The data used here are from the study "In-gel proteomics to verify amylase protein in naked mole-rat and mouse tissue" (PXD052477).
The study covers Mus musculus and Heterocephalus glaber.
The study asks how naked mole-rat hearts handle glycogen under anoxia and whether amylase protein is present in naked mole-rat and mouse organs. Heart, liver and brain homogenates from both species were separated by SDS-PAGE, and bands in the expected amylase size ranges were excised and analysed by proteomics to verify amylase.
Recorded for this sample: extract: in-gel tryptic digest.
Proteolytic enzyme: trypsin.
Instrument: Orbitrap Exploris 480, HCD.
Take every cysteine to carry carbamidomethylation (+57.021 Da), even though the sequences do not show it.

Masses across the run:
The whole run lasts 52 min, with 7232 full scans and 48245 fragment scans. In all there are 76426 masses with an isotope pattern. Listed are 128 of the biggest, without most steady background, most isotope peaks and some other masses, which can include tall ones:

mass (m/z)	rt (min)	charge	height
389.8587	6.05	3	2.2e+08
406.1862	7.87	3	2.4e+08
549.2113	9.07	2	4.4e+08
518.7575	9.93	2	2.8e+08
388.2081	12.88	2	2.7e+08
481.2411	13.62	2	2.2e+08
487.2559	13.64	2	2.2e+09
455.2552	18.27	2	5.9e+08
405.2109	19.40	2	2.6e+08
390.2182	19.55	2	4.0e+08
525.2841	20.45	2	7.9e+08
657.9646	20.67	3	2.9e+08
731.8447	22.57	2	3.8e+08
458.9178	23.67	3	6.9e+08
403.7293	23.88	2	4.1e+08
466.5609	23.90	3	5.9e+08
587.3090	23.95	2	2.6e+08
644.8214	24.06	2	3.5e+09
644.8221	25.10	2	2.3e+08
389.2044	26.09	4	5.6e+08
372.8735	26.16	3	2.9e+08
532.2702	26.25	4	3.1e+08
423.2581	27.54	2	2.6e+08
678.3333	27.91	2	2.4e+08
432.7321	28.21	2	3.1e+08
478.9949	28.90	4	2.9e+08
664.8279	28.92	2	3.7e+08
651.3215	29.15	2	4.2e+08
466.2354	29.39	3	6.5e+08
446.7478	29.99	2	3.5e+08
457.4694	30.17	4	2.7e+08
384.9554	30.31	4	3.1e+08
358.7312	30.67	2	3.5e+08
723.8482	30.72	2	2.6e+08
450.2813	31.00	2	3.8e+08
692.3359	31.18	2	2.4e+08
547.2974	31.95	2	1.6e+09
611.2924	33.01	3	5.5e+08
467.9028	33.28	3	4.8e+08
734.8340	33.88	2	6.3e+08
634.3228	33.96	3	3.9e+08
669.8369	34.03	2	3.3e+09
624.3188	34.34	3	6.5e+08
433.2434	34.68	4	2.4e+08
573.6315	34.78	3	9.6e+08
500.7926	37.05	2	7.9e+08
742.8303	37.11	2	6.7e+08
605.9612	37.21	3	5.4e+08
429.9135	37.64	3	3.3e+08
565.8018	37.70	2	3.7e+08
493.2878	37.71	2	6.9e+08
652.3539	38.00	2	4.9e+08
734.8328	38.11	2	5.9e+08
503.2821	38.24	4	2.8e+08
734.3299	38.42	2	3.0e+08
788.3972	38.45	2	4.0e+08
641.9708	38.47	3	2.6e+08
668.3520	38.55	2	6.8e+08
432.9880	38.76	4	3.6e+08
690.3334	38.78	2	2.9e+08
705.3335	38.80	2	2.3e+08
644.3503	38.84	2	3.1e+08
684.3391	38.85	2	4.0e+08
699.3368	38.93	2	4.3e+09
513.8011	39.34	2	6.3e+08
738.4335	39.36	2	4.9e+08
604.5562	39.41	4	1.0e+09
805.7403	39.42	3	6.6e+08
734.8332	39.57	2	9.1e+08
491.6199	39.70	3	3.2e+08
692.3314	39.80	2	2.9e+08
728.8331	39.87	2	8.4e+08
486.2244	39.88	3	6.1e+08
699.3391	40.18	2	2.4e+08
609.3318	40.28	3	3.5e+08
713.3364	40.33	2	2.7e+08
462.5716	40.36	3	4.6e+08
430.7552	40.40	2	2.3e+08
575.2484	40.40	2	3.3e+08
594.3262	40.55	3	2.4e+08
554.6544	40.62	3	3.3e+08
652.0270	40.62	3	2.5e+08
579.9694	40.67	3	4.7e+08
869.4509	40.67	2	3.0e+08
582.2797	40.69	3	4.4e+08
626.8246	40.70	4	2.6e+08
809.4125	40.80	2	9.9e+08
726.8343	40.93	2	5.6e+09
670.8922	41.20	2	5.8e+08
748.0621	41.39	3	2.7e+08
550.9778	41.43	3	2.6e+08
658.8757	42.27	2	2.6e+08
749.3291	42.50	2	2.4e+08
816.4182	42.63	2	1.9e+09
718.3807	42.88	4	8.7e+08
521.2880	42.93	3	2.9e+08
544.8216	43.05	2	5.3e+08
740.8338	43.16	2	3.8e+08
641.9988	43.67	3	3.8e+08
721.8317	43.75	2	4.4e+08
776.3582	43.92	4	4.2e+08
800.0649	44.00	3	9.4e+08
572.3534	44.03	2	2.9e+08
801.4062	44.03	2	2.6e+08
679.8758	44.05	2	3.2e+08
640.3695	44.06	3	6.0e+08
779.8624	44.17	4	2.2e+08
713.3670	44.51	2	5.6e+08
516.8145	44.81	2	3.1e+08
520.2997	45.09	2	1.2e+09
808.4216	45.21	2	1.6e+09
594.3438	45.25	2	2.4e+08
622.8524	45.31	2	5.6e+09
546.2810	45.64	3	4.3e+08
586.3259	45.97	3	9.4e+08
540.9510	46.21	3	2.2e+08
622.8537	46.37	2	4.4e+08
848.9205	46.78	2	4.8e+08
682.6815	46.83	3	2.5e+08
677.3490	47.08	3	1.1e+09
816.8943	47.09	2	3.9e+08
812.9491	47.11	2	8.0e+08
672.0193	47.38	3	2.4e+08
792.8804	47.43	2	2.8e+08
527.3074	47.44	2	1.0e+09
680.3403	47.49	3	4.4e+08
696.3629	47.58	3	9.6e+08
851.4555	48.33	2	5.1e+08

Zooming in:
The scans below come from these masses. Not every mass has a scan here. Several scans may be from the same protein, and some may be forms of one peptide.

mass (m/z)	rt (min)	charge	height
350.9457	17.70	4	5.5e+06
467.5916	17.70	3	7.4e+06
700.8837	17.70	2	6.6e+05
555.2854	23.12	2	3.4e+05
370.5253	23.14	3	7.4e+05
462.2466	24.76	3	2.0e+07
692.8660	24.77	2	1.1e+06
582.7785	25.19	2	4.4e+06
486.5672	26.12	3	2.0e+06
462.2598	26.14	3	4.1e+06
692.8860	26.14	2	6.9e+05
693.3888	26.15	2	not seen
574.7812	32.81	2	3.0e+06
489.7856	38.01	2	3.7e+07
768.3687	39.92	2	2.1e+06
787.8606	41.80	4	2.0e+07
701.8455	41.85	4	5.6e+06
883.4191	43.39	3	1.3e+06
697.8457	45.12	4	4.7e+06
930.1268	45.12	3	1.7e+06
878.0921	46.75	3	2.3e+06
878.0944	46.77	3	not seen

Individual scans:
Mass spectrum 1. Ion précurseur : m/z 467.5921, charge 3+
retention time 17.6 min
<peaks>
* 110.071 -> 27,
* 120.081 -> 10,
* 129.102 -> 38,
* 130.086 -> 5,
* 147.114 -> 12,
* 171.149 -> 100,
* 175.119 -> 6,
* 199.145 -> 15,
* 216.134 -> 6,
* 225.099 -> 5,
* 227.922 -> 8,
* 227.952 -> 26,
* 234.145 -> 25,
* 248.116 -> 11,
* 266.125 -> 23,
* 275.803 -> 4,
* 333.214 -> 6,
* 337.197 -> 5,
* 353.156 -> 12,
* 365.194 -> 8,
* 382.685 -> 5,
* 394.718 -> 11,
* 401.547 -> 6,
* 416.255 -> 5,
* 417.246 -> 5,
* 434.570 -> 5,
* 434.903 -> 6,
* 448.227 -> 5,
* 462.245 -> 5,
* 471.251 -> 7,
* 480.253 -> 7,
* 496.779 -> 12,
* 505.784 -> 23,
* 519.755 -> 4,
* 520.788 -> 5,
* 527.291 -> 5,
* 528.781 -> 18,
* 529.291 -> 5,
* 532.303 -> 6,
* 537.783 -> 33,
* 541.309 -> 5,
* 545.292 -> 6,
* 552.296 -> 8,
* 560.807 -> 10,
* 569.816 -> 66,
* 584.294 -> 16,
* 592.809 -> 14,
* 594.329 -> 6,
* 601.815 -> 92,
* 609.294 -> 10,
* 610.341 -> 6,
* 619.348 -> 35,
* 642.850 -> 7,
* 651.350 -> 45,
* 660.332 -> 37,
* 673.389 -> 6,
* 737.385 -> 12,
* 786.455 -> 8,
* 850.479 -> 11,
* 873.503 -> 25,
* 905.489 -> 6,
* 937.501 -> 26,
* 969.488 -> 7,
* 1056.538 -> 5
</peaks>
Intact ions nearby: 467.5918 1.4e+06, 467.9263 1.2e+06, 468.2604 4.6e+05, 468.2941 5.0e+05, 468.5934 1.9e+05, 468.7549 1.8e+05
Peptide: VVGAHSLKEM(+15.99)VSK, probability 99%
Fragment annotation: {"110.07": "imm. H", "129.10": "y1-H2O", "130.09": "y1-NH3", "147.11": "y1", "171.15": "a2", "199.15": "b2", "216.13": "y2-H2O", "225.10": "int. HS", "234.15": "y2", "266.13": "int. GAH", "333.21": "y3", "353.16": "int. GAHS", "365.19": "int. VGAH", "401.55": "y11^3", "416.26": "y4-CH4SO", "434.57": "y12^3", "434.90": "y12^3 iso1", "462.25": "y4-H2O", "480.25": "y4", "505.78": "y9-CH4SO^2", "528.78": "y9-H2O^2", "537.78": "y9^2", "545.29": "y5-CH4SO", "569.82": "y11-CH4SO^2", "592.81": "y11-H2O^2", "601.82": "y11^2", "609.29": "y5", "619.35": "y12-CH4SO^2", "651.35": "y12^2", "673.39": "y6-CH4SO", "737.39": "y6", "850.48": "y7", "873.50": "y8-CH4SO", "937.50": "y8", "1056.54": "y9-H2O"}

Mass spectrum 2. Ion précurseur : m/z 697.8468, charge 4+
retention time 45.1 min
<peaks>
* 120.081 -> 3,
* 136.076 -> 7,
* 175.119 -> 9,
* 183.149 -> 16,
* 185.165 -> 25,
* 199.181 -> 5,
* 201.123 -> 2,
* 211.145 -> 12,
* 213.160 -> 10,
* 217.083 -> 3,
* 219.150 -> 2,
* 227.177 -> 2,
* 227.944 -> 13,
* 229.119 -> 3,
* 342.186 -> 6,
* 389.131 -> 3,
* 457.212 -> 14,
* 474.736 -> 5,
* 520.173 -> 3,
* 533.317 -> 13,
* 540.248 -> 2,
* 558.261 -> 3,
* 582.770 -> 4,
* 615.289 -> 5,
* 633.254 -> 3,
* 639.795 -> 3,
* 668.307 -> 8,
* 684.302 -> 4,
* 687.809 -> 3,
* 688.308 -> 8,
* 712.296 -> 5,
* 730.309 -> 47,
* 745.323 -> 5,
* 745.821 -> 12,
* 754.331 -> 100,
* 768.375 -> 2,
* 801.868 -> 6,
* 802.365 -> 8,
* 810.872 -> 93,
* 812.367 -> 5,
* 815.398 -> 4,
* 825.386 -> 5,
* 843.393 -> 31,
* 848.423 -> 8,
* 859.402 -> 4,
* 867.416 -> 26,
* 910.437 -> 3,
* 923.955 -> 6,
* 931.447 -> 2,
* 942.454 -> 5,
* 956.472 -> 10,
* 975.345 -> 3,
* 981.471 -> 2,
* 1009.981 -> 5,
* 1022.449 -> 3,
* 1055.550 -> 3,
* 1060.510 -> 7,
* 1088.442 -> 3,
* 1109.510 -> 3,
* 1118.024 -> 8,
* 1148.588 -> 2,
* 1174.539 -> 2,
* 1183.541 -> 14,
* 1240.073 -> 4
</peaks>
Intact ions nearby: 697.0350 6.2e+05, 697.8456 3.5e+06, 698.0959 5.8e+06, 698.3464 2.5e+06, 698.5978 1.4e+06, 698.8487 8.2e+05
Peptide: LVPLMDTGDIIIDGGNSEYHDTTRR, probability 99%
Fragment annotation: {"136.08": "imm. Y", "175.12": "y1", "183.15": "int. PL-CO", "185.17": "a2", "199.18": "int. II-CO", "201.12": "int. DI-CO", "211.15": "int. PL", "213.16": "b2", "217.08": "int. DT", "227.18": "int. II", "229.12": "int. DI", "342.19": "int. PLM", "389.13": "int. DTGD", "457.21": "int. PLMD", "474.74": "y7^2", "533.32": "y4", "558.26": "int. PLMDT", "582.77": "y9^2", "639.80": "y10^2", "668.31": "y11^2", "687.81": "y12-H2O^2", "688.31": "y12-NH3^2", "745.32": "y13-H2O^2", "745.82": "y13-NH3^2", "754.33": "y13^2", "768.38": "y6-NH3", "801.87": "y14-H2O^2", "802.37": "y14-NH3^2", "810.87": "y14^2", "859.40": "y23^3", "867.42": "y15^2", "923.96": "y16^2", "931.45": "y7-NH3", "942.45": "b9", "981.47": "y17^2", "1009.98": "y18^2", "1055.55": "b10", "1060.51": "y19^2", "1109.51": "y20-NH3^2", "1118.02": "y20^2", "1174.54": "y21-H2O^2", "1183.54": "y21^2", "1240.07": "y22^2"}

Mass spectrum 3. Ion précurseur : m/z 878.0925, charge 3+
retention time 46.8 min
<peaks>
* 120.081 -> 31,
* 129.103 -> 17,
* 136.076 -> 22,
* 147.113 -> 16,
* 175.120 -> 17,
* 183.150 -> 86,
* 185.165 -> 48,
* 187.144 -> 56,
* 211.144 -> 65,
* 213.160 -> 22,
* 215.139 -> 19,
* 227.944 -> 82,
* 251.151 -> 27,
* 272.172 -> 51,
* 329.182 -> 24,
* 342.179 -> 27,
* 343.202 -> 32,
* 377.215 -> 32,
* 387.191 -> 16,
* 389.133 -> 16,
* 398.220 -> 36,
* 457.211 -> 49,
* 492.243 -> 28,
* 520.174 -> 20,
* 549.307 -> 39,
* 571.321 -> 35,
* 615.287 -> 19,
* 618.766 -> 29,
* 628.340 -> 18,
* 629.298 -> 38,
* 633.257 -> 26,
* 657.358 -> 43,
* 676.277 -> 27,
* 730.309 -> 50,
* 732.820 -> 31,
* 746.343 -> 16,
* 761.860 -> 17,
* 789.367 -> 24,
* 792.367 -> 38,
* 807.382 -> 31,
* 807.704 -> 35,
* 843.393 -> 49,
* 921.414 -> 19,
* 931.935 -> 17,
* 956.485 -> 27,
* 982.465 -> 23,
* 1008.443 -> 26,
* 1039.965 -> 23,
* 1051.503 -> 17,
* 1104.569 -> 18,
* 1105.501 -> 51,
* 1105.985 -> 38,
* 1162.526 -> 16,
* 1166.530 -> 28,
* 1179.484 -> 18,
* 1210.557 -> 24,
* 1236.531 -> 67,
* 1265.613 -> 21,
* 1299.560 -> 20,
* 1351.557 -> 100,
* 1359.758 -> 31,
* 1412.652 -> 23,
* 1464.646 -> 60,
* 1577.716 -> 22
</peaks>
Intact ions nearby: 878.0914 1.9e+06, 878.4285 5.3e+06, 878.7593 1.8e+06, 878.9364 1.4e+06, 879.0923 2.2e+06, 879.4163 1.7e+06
Relative to scan 2, the neutral mass is about 156.10 Da lighter. The peaks in common include scan 2's b2 and y1. Shifted by that mass, divided by the ion's charge: that scan's y4 to 377.22 (y3 here), y13^2 to 676.28 (y12^2 here), y14^2 to 732.82 (y13^2 here), y15^2 to 789.37 (y14^2 here), y18^2 to 931.94 (y17^2 here).
Peptide: LVPLMDTGDIIIDGGNSEYHDTTR, probability 99%
Fragment annotation: {"136.08": "imm. Y", "175.12": "y1", "185.17": "a2", "213.16": "b2", "377.22": "y3", "387.19": "int. TGDI", "389.13": "int. DTGD", "457.21": "int. PLMD", "492.24": "y4", "615.29": "int. PLMDTG", "618.77": "y11^2", "629.30": "y5", "676.28": "y12^2", "732.82": "y13^2", "789.37": "y14^2", "792.37": "y6", "921.41": "y7", "931.94": "y17^2", "982.47": "y18^2", "1008.44": "y8", "1039.97": "y19^2", "1105.50": "y20^2", "1179.48": "y10", "1210.56": "y22^2", "1236.53": "y11", "1351.56": "y12", "1464.65": "y13", "1577.72": "y14"}

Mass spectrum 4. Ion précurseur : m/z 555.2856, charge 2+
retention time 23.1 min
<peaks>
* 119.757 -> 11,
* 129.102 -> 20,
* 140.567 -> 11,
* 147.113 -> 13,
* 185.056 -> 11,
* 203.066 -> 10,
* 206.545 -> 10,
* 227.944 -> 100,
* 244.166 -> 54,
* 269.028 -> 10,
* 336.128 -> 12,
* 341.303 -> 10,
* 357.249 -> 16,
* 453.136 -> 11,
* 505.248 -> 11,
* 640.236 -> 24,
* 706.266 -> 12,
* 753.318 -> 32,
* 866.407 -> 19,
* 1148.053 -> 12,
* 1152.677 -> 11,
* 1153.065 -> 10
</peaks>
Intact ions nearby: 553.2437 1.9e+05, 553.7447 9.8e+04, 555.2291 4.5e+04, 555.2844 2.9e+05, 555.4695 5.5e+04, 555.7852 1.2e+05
Peptide: DSDGQHLLPK, probability 99%
Fragment annotation: {"129.10": "y1-H2O", "147.11": "y1", "185.06": "b2-H2O", "203.07": "b2", "244.17": "y2", "357.25": "y3", "640.24": "b6", "753.32": "b7", "866.41": "b8"}

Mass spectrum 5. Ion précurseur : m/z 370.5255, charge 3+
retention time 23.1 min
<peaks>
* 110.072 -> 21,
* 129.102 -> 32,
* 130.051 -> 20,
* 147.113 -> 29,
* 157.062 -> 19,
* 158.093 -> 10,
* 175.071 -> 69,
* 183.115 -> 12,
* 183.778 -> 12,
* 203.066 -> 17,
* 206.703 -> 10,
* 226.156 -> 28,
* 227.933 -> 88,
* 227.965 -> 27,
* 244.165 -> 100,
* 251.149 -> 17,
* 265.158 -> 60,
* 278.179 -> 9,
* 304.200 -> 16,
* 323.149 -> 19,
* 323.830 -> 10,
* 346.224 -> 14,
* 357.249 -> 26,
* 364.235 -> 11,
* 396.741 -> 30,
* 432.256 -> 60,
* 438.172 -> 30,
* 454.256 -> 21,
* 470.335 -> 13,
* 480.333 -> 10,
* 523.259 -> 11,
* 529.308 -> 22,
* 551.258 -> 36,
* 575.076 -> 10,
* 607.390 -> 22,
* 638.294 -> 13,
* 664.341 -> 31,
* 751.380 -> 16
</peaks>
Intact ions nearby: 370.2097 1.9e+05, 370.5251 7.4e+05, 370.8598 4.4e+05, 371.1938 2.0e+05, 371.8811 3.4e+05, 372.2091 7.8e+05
The same neutral mass as scan 4, at another charge and at about the same time. Shared peaks include that scan's b2, y1, y2 and y3.
Peptide: DSDGQHLLPK, probability 99%
Fragment annotation: {"110.07": "imm. H", "129.10": "y1-H2O", "147.11": "y1", "175.07": "a2", "203.07": "b2", "226.16": "y2-H2O", "244.17": "y2", "304.20": "y5^2", "323.15": "int. GQH", "357.25": "y3", "364.24": "int. HLL", "396.74": "y7^2", "438.17": "int. DGQH", "454.26": "y8^2", "470.34": "y4", "607.39": "y5"}

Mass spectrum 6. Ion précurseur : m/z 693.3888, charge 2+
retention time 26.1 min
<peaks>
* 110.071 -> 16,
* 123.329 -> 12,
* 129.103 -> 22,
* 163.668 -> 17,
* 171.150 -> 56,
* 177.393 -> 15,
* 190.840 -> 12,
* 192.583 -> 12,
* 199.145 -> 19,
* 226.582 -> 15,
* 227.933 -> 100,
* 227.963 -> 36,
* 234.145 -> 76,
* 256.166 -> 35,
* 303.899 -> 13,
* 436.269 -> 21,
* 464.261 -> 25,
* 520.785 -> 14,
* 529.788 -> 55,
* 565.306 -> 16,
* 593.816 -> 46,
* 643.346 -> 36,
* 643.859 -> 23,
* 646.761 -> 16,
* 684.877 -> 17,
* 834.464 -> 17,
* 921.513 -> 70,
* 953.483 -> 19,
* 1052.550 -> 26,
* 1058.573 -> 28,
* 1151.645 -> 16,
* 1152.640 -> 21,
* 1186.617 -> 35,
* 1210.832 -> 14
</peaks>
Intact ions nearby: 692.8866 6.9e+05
Peptide: VVGAHSLKEMVSK as its M+1 isotope, probability 99%
Fragment annotation: {"110.07": "imm. H", "129.10": "y1-H2O", "171.15": "a2", "199.15": "b2", "234.15": "y2", "256.17": "b3", "436.27": "a5", "464.26": "b5", "520.79": "y9-H2O^2", "529.79": "y9^2", "565.31": "y10^2", "593.82": "y11^2", "643.35": "y12^2", "834.46": "y7", "921.51": "b9", "1052.55": "b10", "1058.57": "y9", "1151.65": "b11", "1152.64": "b11 iso1", "1186.62": "y11"}

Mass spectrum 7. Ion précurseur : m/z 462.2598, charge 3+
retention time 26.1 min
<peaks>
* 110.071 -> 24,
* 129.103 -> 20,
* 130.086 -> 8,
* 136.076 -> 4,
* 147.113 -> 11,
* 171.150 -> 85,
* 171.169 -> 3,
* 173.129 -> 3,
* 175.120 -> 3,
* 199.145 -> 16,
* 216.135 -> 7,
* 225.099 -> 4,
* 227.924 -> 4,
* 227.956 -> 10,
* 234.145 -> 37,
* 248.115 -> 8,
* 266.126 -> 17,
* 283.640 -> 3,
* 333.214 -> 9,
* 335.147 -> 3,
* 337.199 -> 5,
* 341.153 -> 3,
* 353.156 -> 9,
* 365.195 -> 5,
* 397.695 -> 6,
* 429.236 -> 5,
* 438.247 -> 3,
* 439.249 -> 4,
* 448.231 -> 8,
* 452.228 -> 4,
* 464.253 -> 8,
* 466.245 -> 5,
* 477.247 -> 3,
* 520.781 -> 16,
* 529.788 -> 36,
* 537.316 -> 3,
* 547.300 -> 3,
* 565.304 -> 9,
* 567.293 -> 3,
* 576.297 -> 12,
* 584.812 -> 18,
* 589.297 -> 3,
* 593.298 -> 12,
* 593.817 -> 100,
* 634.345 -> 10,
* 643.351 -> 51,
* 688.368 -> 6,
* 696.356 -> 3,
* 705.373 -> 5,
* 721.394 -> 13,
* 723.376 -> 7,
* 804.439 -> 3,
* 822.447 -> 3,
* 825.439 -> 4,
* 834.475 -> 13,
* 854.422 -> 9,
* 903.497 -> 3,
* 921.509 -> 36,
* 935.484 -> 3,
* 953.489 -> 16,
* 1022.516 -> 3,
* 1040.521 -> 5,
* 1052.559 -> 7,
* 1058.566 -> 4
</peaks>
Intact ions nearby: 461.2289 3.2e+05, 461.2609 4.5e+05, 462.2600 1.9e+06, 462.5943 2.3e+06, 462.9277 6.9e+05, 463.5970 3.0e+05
Relative to scan 1, the neutral mass is about 16.00 Da lighter. The peaks in common include that scan's b2, y1, y2 and y3. Moved by the same mass, divided by the ion's charge: scan 1's y5 to 593.30, y6 to 721.39, y7 to 834.48, y9^2 to 529.79, y11^2 to 593.82.
Peptide: VVGAHSLKEMVSK, probability 99%
Fragment annotation: {"110.07": "imm. H", "129.10": "y1-H2O", "130.09": "y1-NH3", "147.11": "y1", "171.15": "a2", "199.15": "b2", "216.14": "y2-H2O", "225.10": "int. HS", "234.15": "y2", "266.13": "int. GAH", "333.21": "y3", "353.16": "int. GAHS", "365.20": "int. VGAH", "429.24": "y12^3", "520.78": "y9-H2O^2", "529.79": "y9^2", "565.30": "y10^2", "584.81": "y11-H2O^2", "593.30": "y5", "593.82": "y11^2", "634.35": "y12-H2O^2", "643.35": "y12^2", "721.39": "y6", "834.48": "y7", "903.50": "b9-H2O", "921.51": "b9", "1052.56": "b10", "1058.57": "y9"}

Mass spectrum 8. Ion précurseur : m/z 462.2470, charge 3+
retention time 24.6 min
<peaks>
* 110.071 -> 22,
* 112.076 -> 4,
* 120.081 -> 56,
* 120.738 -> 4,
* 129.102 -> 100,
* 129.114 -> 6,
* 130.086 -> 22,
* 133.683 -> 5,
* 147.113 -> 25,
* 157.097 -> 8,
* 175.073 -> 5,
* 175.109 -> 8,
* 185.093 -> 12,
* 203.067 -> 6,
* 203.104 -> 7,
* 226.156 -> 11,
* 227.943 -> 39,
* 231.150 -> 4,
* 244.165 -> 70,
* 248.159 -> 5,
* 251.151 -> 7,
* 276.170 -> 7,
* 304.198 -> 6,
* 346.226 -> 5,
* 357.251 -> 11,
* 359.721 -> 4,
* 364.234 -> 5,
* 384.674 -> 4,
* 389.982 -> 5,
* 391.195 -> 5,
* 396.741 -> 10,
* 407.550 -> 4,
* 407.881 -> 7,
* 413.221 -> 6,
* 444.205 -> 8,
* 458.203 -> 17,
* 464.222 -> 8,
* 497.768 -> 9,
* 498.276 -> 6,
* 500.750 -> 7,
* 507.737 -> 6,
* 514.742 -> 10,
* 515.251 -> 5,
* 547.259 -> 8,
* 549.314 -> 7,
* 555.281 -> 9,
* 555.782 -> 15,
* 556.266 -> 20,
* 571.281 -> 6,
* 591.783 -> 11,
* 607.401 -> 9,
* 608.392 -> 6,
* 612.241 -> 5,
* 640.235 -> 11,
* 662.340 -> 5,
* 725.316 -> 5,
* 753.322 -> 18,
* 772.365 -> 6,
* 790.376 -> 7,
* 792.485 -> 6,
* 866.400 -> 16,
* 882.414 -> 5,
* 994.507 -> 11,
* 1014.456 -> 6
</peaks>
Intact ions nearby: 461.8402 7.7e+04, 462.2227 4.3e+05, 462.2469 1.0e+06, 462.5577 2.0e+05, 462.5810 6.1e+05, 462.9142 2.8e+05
Compared with scan 4, this peptide measures about 275.16 Da heavier. Shared peaks include that scan's y1, y2 and y3.
Peptide: FKDSDGQHLLPK, probability 99%
Fragment annotation: {"110.07": "imm. H", "120.08": "imm. F", "129.10": "y1-H2O", "130.09": "y1-NH3", "147.11": "y1", "226.16": "y2-H2O", "244.17": "y2", "276.17": "b2", "304.20": "y5^2", "357.25": "y3", "359.72": "y6-NH3^2", "364.23": "int. HLL", "391.20": "b3", "396.74": "y7^2", "413.22": "y11^3", "458.20": "b8^2", "497.77": "y9^2", "514.74": "b9^2", "555.28": "y10^2", "571.28": "b10^2", "607.40": "y5", "792.49": "y7"}

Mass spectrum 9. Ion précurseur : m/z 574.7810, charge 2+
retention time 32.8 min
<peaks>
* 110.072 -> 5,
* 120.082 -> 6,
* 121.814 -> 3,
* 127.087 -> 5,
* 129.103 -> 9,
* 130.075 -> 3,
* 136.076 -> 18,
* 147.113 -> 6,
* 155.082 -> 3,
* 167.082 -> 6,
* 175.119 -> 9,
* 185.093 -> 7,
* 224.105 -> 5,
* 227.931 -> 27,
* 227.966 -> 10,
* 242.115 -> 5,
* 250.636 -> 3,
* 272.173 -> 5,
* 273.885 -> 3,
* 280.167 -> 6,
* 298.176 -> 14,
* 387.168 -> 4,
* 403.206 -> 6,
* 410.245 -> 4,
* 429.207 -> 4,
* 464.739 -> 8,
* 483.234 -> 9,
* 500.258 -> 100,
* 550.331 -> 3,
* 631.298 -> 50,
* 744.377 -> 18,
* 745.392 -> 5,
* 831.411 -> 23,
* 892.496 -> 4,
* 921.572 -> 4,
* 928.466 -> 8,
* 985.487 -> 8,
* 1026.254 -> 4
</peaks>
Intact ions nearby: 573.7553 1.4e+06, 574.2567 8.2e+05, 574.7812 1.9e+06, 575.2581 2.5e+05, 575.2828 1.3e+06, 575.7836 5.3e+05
Peptide: YGPSLMPGGNR, probability 99%
Fragment annotation: {"127.09": "int. GP-CO", "136.08": "imm. Y", "155.08": "int. GP", "167.08": "int. PS-H2O", "175.12": "y1", "185.09": "int. PS", "242.12": "y5-NH3^2", "250.64": "y5^2", "280.17": "int. PSL-H2O", "298.18": "int. PSL", "387.17": "b4-H2O", "403.21": "y4", "464.74": "y9^2", "483.23": "y5-NH3", "500.26": "y5", "631.30": "y6", "744.38": "y7", "831.41": "y8", "928.47": "y9", "985.49": "y10"}

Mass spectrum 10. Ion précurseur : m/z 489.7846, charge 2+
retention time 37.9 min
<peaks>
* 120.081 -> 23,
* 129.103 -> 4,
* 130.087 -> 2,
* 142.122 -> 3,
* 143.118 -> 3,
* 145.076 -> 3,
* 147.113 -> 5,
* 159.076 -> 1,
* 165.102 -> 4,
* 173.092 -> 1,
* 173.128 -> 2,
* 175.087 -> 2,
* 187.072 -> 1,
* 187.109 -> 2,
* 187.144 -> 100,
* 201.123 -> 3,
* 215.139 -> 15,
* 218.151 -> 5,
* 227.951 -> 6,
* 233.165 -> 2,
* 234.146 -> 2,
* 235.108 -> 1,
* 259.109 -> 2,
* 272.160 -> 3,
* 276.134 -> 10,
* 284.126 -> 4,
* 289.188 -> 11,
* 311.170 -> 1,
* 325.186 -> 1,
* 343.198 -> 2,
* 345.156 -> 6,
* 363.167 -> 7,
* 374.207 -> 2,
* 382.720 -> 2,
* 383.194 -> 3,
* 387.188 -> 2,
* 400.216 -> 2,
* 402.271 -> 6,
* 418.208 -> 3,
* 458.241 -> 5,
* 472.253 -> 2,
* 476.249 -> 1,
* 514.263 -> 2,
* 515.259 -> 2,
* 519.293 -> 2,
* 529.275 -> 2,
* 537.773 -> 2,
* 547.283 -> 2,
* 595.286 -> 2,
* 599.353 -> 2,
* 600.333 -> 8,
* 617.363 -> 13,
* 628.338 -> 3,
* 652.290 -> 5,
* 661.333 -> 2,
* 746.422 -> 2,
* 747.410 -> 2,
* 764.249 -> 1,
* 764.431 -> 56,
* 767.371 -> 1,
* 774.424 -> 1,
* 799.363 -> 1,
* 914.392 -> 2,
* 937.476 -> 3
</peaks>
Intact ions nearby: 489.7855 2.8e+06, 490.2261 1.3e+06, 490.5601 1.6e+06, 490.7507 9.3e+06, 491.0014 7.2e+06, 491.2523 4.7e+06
Peptide: TIFQSIAAK, probability 99%
Fragment annotation: {"120.08": "imm. F", "129.10": "y1-H2O", "130.09": "y1-NH3", "147.11": "y1", "187.14": "a2", "201.12": "y2-NH3", "215.14": "b2", "218.15": "y2", "272.16": "y3-NH3", "276.13": "int. FQ", "289.19": "y3", "343.20": "int. SIAA", "345.16": "int. FQS-H2O", "363.17": "int. FQS", "374.21": "y7-NH3^2", "382.72": "y7^2", "402.27": "y4", "472.25": "b4-H2O", "476.25": "int. IFQS", "599.35": "y6-H2O", "600.33": "y6-NH3", "617.36": "y6", "746.42": "y7-H2O", "747.41": "y7-NH3", "764.43": "y7"}

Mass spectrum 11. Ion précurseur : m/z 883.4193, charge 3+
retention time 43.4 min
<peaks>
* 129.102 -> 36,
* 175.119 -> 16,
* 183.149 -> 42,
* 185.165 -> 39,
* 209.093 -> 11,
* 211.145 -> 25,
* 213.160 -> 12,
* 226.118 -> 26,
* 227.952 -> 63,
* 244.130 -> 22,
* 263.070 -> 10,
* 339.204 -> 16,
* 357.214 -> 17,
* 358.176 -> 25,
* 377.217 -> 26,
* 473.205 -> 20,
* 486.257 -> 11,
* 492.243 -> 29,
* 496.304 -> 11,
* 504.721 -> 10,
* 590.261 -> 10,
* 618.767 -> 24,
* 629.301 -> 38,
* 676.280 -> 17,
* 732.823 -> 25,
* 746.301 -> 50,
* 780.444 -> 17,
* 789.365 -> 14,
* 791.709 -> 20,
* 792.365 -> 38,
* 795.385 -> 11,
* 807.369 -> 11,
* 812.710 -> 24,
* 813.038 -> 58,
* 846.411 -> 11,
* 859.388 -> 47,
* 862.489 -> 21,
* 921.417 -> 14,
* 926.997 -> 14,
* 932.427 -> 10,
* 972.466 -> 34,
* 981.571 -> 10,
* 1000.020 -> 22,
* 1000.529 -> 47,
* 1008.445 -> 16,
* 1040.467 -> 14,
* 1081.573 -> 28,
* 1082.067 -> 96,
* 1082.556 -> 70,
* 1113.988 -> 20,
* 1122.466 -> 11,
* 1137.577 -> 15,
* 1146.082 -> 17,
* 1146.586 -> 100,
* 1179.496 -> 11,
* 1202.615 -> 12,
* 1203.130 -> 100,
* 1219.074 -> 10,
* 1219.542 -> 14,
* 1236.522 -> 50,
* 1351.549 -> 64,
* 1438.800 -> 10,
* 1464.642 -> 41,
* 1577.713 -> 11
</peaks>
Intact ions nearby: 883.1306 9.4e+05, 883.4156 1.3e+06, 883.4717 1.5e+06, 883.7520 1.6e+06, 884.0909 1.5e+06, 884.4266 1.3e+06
Compared with scan 3, the neutral mass is about 15.98 Da heavier. Recurring here: that scan's y11, y11^2, y12, y12^2, y13, y13^2, y14 and y14^2.
Peptide: LVPLM(+15.99)DTGDIIIDGGNSEYHDTTR, probability 90%
Fragment annotation: {"175.12": "y1", "185.17": "a2", "213.16": "b2", "377.22": "y3", "473.21": "int. PLM(+15.99)D", "492.24": "y4", "504.72": "y8^2", "590.26": "y10^2", "618.77": "y11^2", "629.30": "y5", "676.28": "y12^2", "732.82": "y13^2", "789.37": "y14^2", "792.37": "y6", "812.71": "y22^3", "813.04": "y22^3 iso1", "921.42": "y7", "1008.45": "y8", "1122.47": "y9", "1179.50": "y10", "1236.52": "y11", "1351.55": "y12", "1464.64": "y13", "1577.71": "y14"}

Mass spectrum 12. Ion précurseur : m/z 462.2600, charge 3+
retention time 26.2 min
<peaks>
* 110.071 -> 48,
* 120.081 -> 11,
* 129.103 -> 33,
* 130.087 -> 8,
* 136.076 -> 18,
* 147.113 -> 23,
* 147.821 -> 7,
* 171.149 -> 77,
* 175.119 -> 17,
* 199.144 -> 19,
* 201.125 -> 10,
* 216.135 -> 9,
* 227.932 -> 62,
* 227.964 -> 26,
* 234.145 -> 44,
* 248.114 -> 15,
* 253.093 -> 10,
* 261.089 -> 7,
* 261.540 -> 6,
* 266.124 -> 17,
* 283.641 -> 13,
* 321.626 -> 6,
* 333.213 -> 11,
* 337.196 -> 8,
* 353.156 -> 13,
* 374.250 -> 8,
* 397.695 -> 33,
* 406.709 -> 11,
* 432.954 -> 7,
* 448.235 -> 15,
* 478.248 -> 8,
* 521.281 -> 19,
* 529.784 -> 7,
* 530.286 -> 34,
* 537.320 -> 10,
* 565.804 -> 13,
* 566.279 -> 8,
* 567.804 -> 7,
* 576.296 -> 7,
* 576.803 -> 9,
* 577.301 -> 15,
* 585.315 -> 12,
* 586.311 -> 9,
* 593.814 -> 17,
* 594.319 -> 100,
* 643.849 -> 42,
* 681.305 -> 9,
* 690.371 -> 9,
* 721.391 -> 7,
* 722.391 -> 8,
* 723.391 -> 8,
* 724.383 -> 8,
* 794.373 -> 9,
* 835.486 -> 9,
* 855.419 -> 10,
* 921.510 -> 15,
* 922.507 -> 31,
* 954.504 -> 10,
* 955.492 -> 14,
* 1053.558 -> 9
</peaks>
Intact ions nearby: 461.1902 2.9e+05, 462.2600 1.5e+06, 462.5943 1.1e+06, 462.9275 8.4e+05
Same precursor as scan 7 and at about the same time. Recurring here: scan 7's b2, b9, y1, y2, y3, y6, y9^2 and y11^2.
Peptide: VVGAHSLKEMVSK, probability 99%
Fragment annotation: {"110.07": "imm. H", "129.10": "y1-H2O", "130.09": "y1-NH3", "147.11": "y1", "171.15": "a2", "199.14": "b2", "216.14": "y2-H2O", "234.15": "y2", "266.12": "int. GAH", "333.21": "y3", "353.16": "int. GAHS", "521.28": "y9-NH3^2", "529.78": "y9^2", "567.80": "b11-NH3^2", "593.81": "y11^2", "721.39": "y6", "921.51": "b9"}

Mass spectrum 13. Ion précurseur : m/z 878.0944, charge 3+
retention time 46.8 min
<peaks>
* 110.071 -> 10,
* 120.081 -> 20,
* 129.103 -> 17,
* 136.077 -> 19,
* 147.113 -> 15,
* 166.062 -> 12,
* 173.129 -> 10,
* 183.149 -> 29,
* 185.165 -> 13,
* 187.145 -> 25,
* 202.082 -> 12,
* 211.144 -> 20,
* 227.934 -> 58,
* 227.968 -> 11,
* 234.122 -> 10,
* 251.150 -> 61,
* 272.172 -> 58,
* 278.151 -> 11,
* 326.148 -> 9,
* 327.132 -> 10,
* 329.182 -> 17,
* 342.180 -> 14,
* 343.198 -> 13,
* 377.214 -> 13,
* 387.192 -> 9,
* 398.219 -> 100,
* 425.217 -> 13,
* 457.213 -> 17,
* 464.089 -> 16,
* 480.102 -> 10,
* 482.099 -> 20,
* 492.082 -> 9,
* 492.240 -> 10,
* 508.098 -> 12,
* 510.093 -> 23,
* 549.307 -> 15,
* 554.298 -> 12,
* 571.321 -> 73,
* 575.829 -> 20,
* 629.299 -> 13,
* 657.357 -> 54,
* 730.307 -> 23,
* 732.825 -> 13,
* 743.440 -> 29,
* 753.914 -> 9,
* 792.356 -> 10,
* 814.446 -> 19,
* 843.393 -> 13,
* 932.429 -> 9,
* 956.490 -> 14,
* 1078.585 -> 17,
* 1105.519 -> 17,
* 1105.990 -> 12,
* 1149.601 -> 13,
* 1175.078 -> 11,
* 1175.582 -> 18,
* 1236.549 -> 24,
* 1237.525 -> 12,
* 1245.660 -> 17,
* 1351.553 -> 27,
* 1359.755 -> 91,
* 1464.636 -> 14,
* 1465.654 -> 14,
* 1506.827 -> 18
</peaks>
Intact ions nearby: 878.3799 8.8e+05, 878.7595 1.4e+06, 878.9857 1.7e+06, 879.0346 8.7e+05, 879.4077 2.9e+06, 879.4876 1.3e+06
The same precursor as scan 3 and at about the same time. Shared peaks include that scan's y3, y4, y5, y6, y12, y13 and y13^2.
Peptide: LVPLMDTGDIIIDGGNSEYHDTTR, probability 90%
Fragment annotation: {"110.07": "imm. H", "136.08": "imm. Y", "185.17": "a2", "377.21": "y3", "492.24": "y4", "629.30": "y5", "732.83": "y13^2", "792.36": "y6", "1351.55": "y12", "1464.64": "y13"}

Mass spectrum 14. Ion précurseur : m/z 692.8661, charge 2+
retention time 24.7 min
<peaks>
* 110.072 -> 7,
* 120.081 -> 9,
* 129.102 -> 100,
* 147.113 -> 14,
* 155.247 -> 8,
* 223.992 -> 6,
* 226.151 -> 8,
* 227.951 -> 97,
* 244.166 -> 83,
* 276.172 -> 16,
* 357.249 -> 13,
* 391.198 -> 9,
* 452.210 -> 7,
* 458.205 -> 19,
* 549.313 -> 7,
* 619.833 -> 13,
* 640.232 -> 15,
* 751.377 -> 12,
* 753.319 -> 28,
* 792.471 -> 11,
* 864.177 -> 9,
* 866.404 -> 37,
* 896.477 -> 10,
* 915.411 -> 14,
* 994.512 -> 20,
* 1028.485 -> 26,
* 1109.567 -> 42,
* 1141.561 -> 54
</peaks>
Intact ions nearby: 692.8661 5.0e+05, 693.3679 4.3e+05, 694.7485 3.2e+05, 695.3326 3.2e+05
The same neutral mass as scan 8, at another charge and at about the same time. The peaks in common include scan 8's b2, b3, b8^2, y1, y2, y3 and y7.
Peptide: FKDSDGQHLLPK, probability 99%
Fragment annotation: {"110.07": "imm. H", "120.08": "imm. F", "129.10": "y1-H2O", "147.11": "y1", "244.17": "y2", "276.17": "b2", "357.25": "y3", "391.20": "b3", "458.21": "b8^2", "792.47": "y7", "915.41": "b8", "994.51": "y9", "1028.49": "b9", "1109.57": "y10", "1141.56": "b10"}

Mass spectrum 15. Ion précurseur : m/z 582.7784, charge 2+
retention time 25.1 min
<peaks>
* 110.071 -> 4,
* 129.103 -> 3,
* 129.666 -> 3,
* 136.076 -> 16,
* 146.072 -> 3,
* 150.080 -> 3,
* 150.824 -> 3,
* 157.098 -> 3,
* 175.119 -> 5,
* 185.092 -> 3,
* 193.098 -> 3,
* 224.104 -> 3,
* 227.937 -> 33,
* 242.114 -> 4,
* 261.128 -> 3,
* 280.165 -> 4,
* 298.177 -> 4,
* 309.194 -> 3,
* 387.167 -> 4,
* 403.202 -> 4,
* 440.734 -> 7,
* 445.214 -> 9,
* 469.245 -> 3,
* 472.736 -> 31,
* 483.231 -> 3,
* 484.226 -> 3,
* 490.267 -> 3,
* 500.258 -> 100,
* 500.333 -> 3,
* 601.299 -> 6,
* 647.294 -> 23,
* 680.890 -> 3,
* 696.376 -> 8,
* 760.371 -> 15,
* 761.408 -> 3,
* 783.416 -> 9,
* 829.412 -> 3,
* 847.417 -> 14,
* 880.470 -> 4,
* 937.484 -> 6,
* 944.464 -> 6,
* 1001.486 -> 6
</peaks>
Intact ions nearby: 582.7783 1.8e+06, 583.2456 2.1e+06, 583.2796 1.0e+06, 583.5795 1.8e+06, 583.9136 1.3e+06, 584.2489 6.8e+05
Against scan 9, the neutral mass is about 15.99 Da heavier. Shared peaks include scan 9's y1, y4 and y5. Shifted by that mass, divided by the ion's charge: scan 9's y6 to 647.29, y7 to 760.37, y8 to 847.42, y9 to 944.46, y9^2 to 472.74.
Peptide: YGPSLM(+15.99)PGGNR, probability 99%
Fragment annotation: {"136.08": "imm. Y", "157.10": "int. PS-CO", "175.12": "y1", "185.09": "int. PS", "193.10": "a2", "224.10": "int. GPS-H2O", "242.11": "int. GPS", "261.13": "int. LM(+15.99)", "280.17": "int. PSL-H2O", "298.18": "int. PSL", "387.17": "b4-H2O", "403.20": "y4", "440.73": "y9-CH4SO^2", "445.21": "int. PSLM(+15.99)", "472.74": "y9^2", "483.23": "y5-NH3", "500.26": "y5", "601.30": "b6-CH4SO", "647.29": "y6", "696.38": "y7-CH4SO", "760.37": "y7", "783.42": "y8-CH4SO", "847.42": "y8", "880.47": "y9-CH4SO", "937.48": "y10-CH4SO", "944.46": "y9", "1001.49": "y10"}

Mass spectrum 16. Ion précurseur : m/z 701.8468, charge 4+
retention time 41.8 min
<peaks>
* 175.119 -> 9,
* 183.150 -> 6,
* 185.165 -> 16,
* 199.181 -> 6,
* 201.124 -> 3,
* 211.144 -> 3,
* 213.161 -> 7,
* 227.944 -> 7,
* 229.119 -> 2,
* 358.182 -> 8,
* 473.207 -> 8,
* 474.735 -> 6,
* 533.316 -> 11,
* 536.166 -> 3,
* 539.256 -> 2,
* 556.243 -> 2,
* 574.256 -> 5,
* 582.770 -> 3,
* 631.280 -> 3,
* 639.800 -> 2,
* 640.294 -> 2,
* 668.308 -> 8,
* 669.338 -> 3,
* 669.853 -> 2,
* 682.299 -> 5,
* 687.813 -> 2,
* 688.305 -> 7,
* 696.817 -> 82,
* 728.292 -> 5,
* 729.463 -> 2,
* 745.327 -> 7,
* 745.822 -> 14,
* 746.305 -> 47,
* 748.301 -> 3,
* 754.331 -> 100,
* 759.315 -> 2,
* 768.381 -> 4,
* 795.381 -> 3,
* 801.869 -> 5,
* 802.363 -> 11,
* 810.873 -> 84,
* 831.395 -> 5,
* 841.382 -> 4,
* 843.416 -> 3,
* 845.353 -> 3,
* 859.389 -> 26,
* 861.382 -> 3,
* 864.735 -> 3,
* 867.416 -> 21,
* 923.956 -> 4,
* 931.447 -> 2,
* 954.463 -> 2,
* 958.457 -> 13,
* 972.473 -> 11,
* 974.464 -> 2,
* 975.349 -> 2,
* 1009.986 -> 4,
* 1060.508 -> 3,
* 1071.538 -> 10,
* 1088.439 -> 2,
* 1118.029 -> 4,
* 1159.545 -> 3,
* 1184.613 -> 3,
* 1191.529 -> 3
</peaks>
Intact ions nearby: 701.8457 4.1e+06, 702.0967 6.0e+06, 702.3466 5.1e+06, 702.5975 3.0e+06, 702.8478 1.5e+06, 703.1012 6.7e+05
Against scan 2, this peptide measures about 16.00 Da heavier. Recurring here: that scan's y11^2, y13^2, y14^2, y15^2, y16^2, y18^2, y19^2 and y20^2. Moved by the same mass, divided by the ion's charge: that scan's b9 to 958.46, b10 to 1071.54, y21^2 to 1191.53, y23^3 to 864.74.
Peptide: LVPLM(+15.99)DTGDIIIDGGNSEYHDTTRR, probability 99%
Fragment annotation: {"175.12": "y1", "183.15": "int. PL-CO", "185.17": "a2", "201.12": "int. DI-CO", "211.14": "int. PL", "213.16": "b2", "229.12": "int. DI", "358.18": "int. PLM(+15.99)", "473.21": "int. PLM(+15.99)D", "474.74": "y7^2", "533.32": "y4", "539.26": "y8^2", "574.26": "y9-NH3^2", "582.77": "y9^2", "631.28": "y10-NH3^2", "639.80": "y10^2", "668.31": "y11^2", "687.81": "y12-H2O^2", "688.31": "y12-NH3^2", "696.82": "y12^2", "745.33": "y13-H2O^2", "745.82": "y13-NH3^2", "754.33": "y13^2", "801.87": "y14-H2O^2", "802.36": "y14-NH3^2", "810.87": "y14^2", "843.42": "b8", "864.74": "y23^3", "867.42": "y15^2", "923.96": "y16^2", "931.45": "y7-NH3", "958.46": "b9", "972.47": "y17-H2O^2", "1009.99": "y18^2", "1060.51": "y19^2", "1071.54": "b10", "1118.03": "y20^2", "1159.55": "y21-CH4SO^2", "1184.61": "b11", "1191.53": "y21^2"}

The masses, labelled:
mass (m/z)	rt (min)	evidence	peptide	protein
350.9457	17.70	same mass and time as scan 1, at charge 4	VVGAHSLKEM(+15.99)VSK	PGD
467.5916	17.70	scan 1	VVGAHSLKEM(+15.99)VSK	PGD
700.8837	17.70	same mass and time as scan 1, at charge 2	VVGAHSLKEM(+15.99)VSK	PGD
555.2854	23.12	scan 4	DSDGQHLLPK	PGD
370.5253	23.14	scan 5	DSDGQHLLPK	PGD
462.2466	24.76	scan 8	FKDSDGQHLLPK	PGD
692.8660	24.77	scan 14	FKDSDGQHLLPK	PGD
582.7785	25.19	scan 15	YGPSLM(+15.99)PGGNR	PGD
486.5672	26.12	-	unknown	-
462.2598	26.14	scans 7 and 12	VVGAHSLKEMVSK	PGD
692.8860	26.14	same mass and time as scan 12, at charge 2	VVGAHSLKEMVSK	PGD
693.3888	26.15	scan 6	VVGAHSLKEMVSK as its M+1 isotope	PGD
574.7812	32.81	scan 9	YGPSLMPGGNR	PGD
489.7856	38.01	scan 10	TIFQSIAAK	PGD
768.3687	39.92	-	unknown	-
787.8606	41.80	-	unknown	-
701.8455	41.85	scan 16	LVPLM(+15.99)DTGDIIIDGGNSEYHDTTRR	PGD
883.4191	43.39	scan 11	LVPLM(+15.99)DTGDIIIDGGNSEYHDTTR	PGD
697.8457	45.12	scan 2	LVPLMDTGDIIIDGGNSEYHDTTRR	PGD
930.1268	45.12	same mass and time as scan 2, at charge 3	LVPLMDTGDIIIDGGNSEYHDTTRR	PGD
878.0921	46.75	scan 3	LVPLMDTGDIIIDGGNSEYHDTTR	PGD
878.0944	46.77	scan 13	LVPLMDTGDIIIDGGNSEYHDTTR	PGD

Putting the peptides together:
- Scans 1, 2, 3, 4, 5, 6, 7, 8, 9, 10, 11, 12, 13, 14, 15 and 16: 7 peptides of 6-phosphogluconate dehydrogenase, decarboxylating (PGD, A0A0N8ET01, Heterocephalus glaber). These scans cover residues 93-105, 129-153, 178-188, 196-204 and 283-294 of its 524 residues.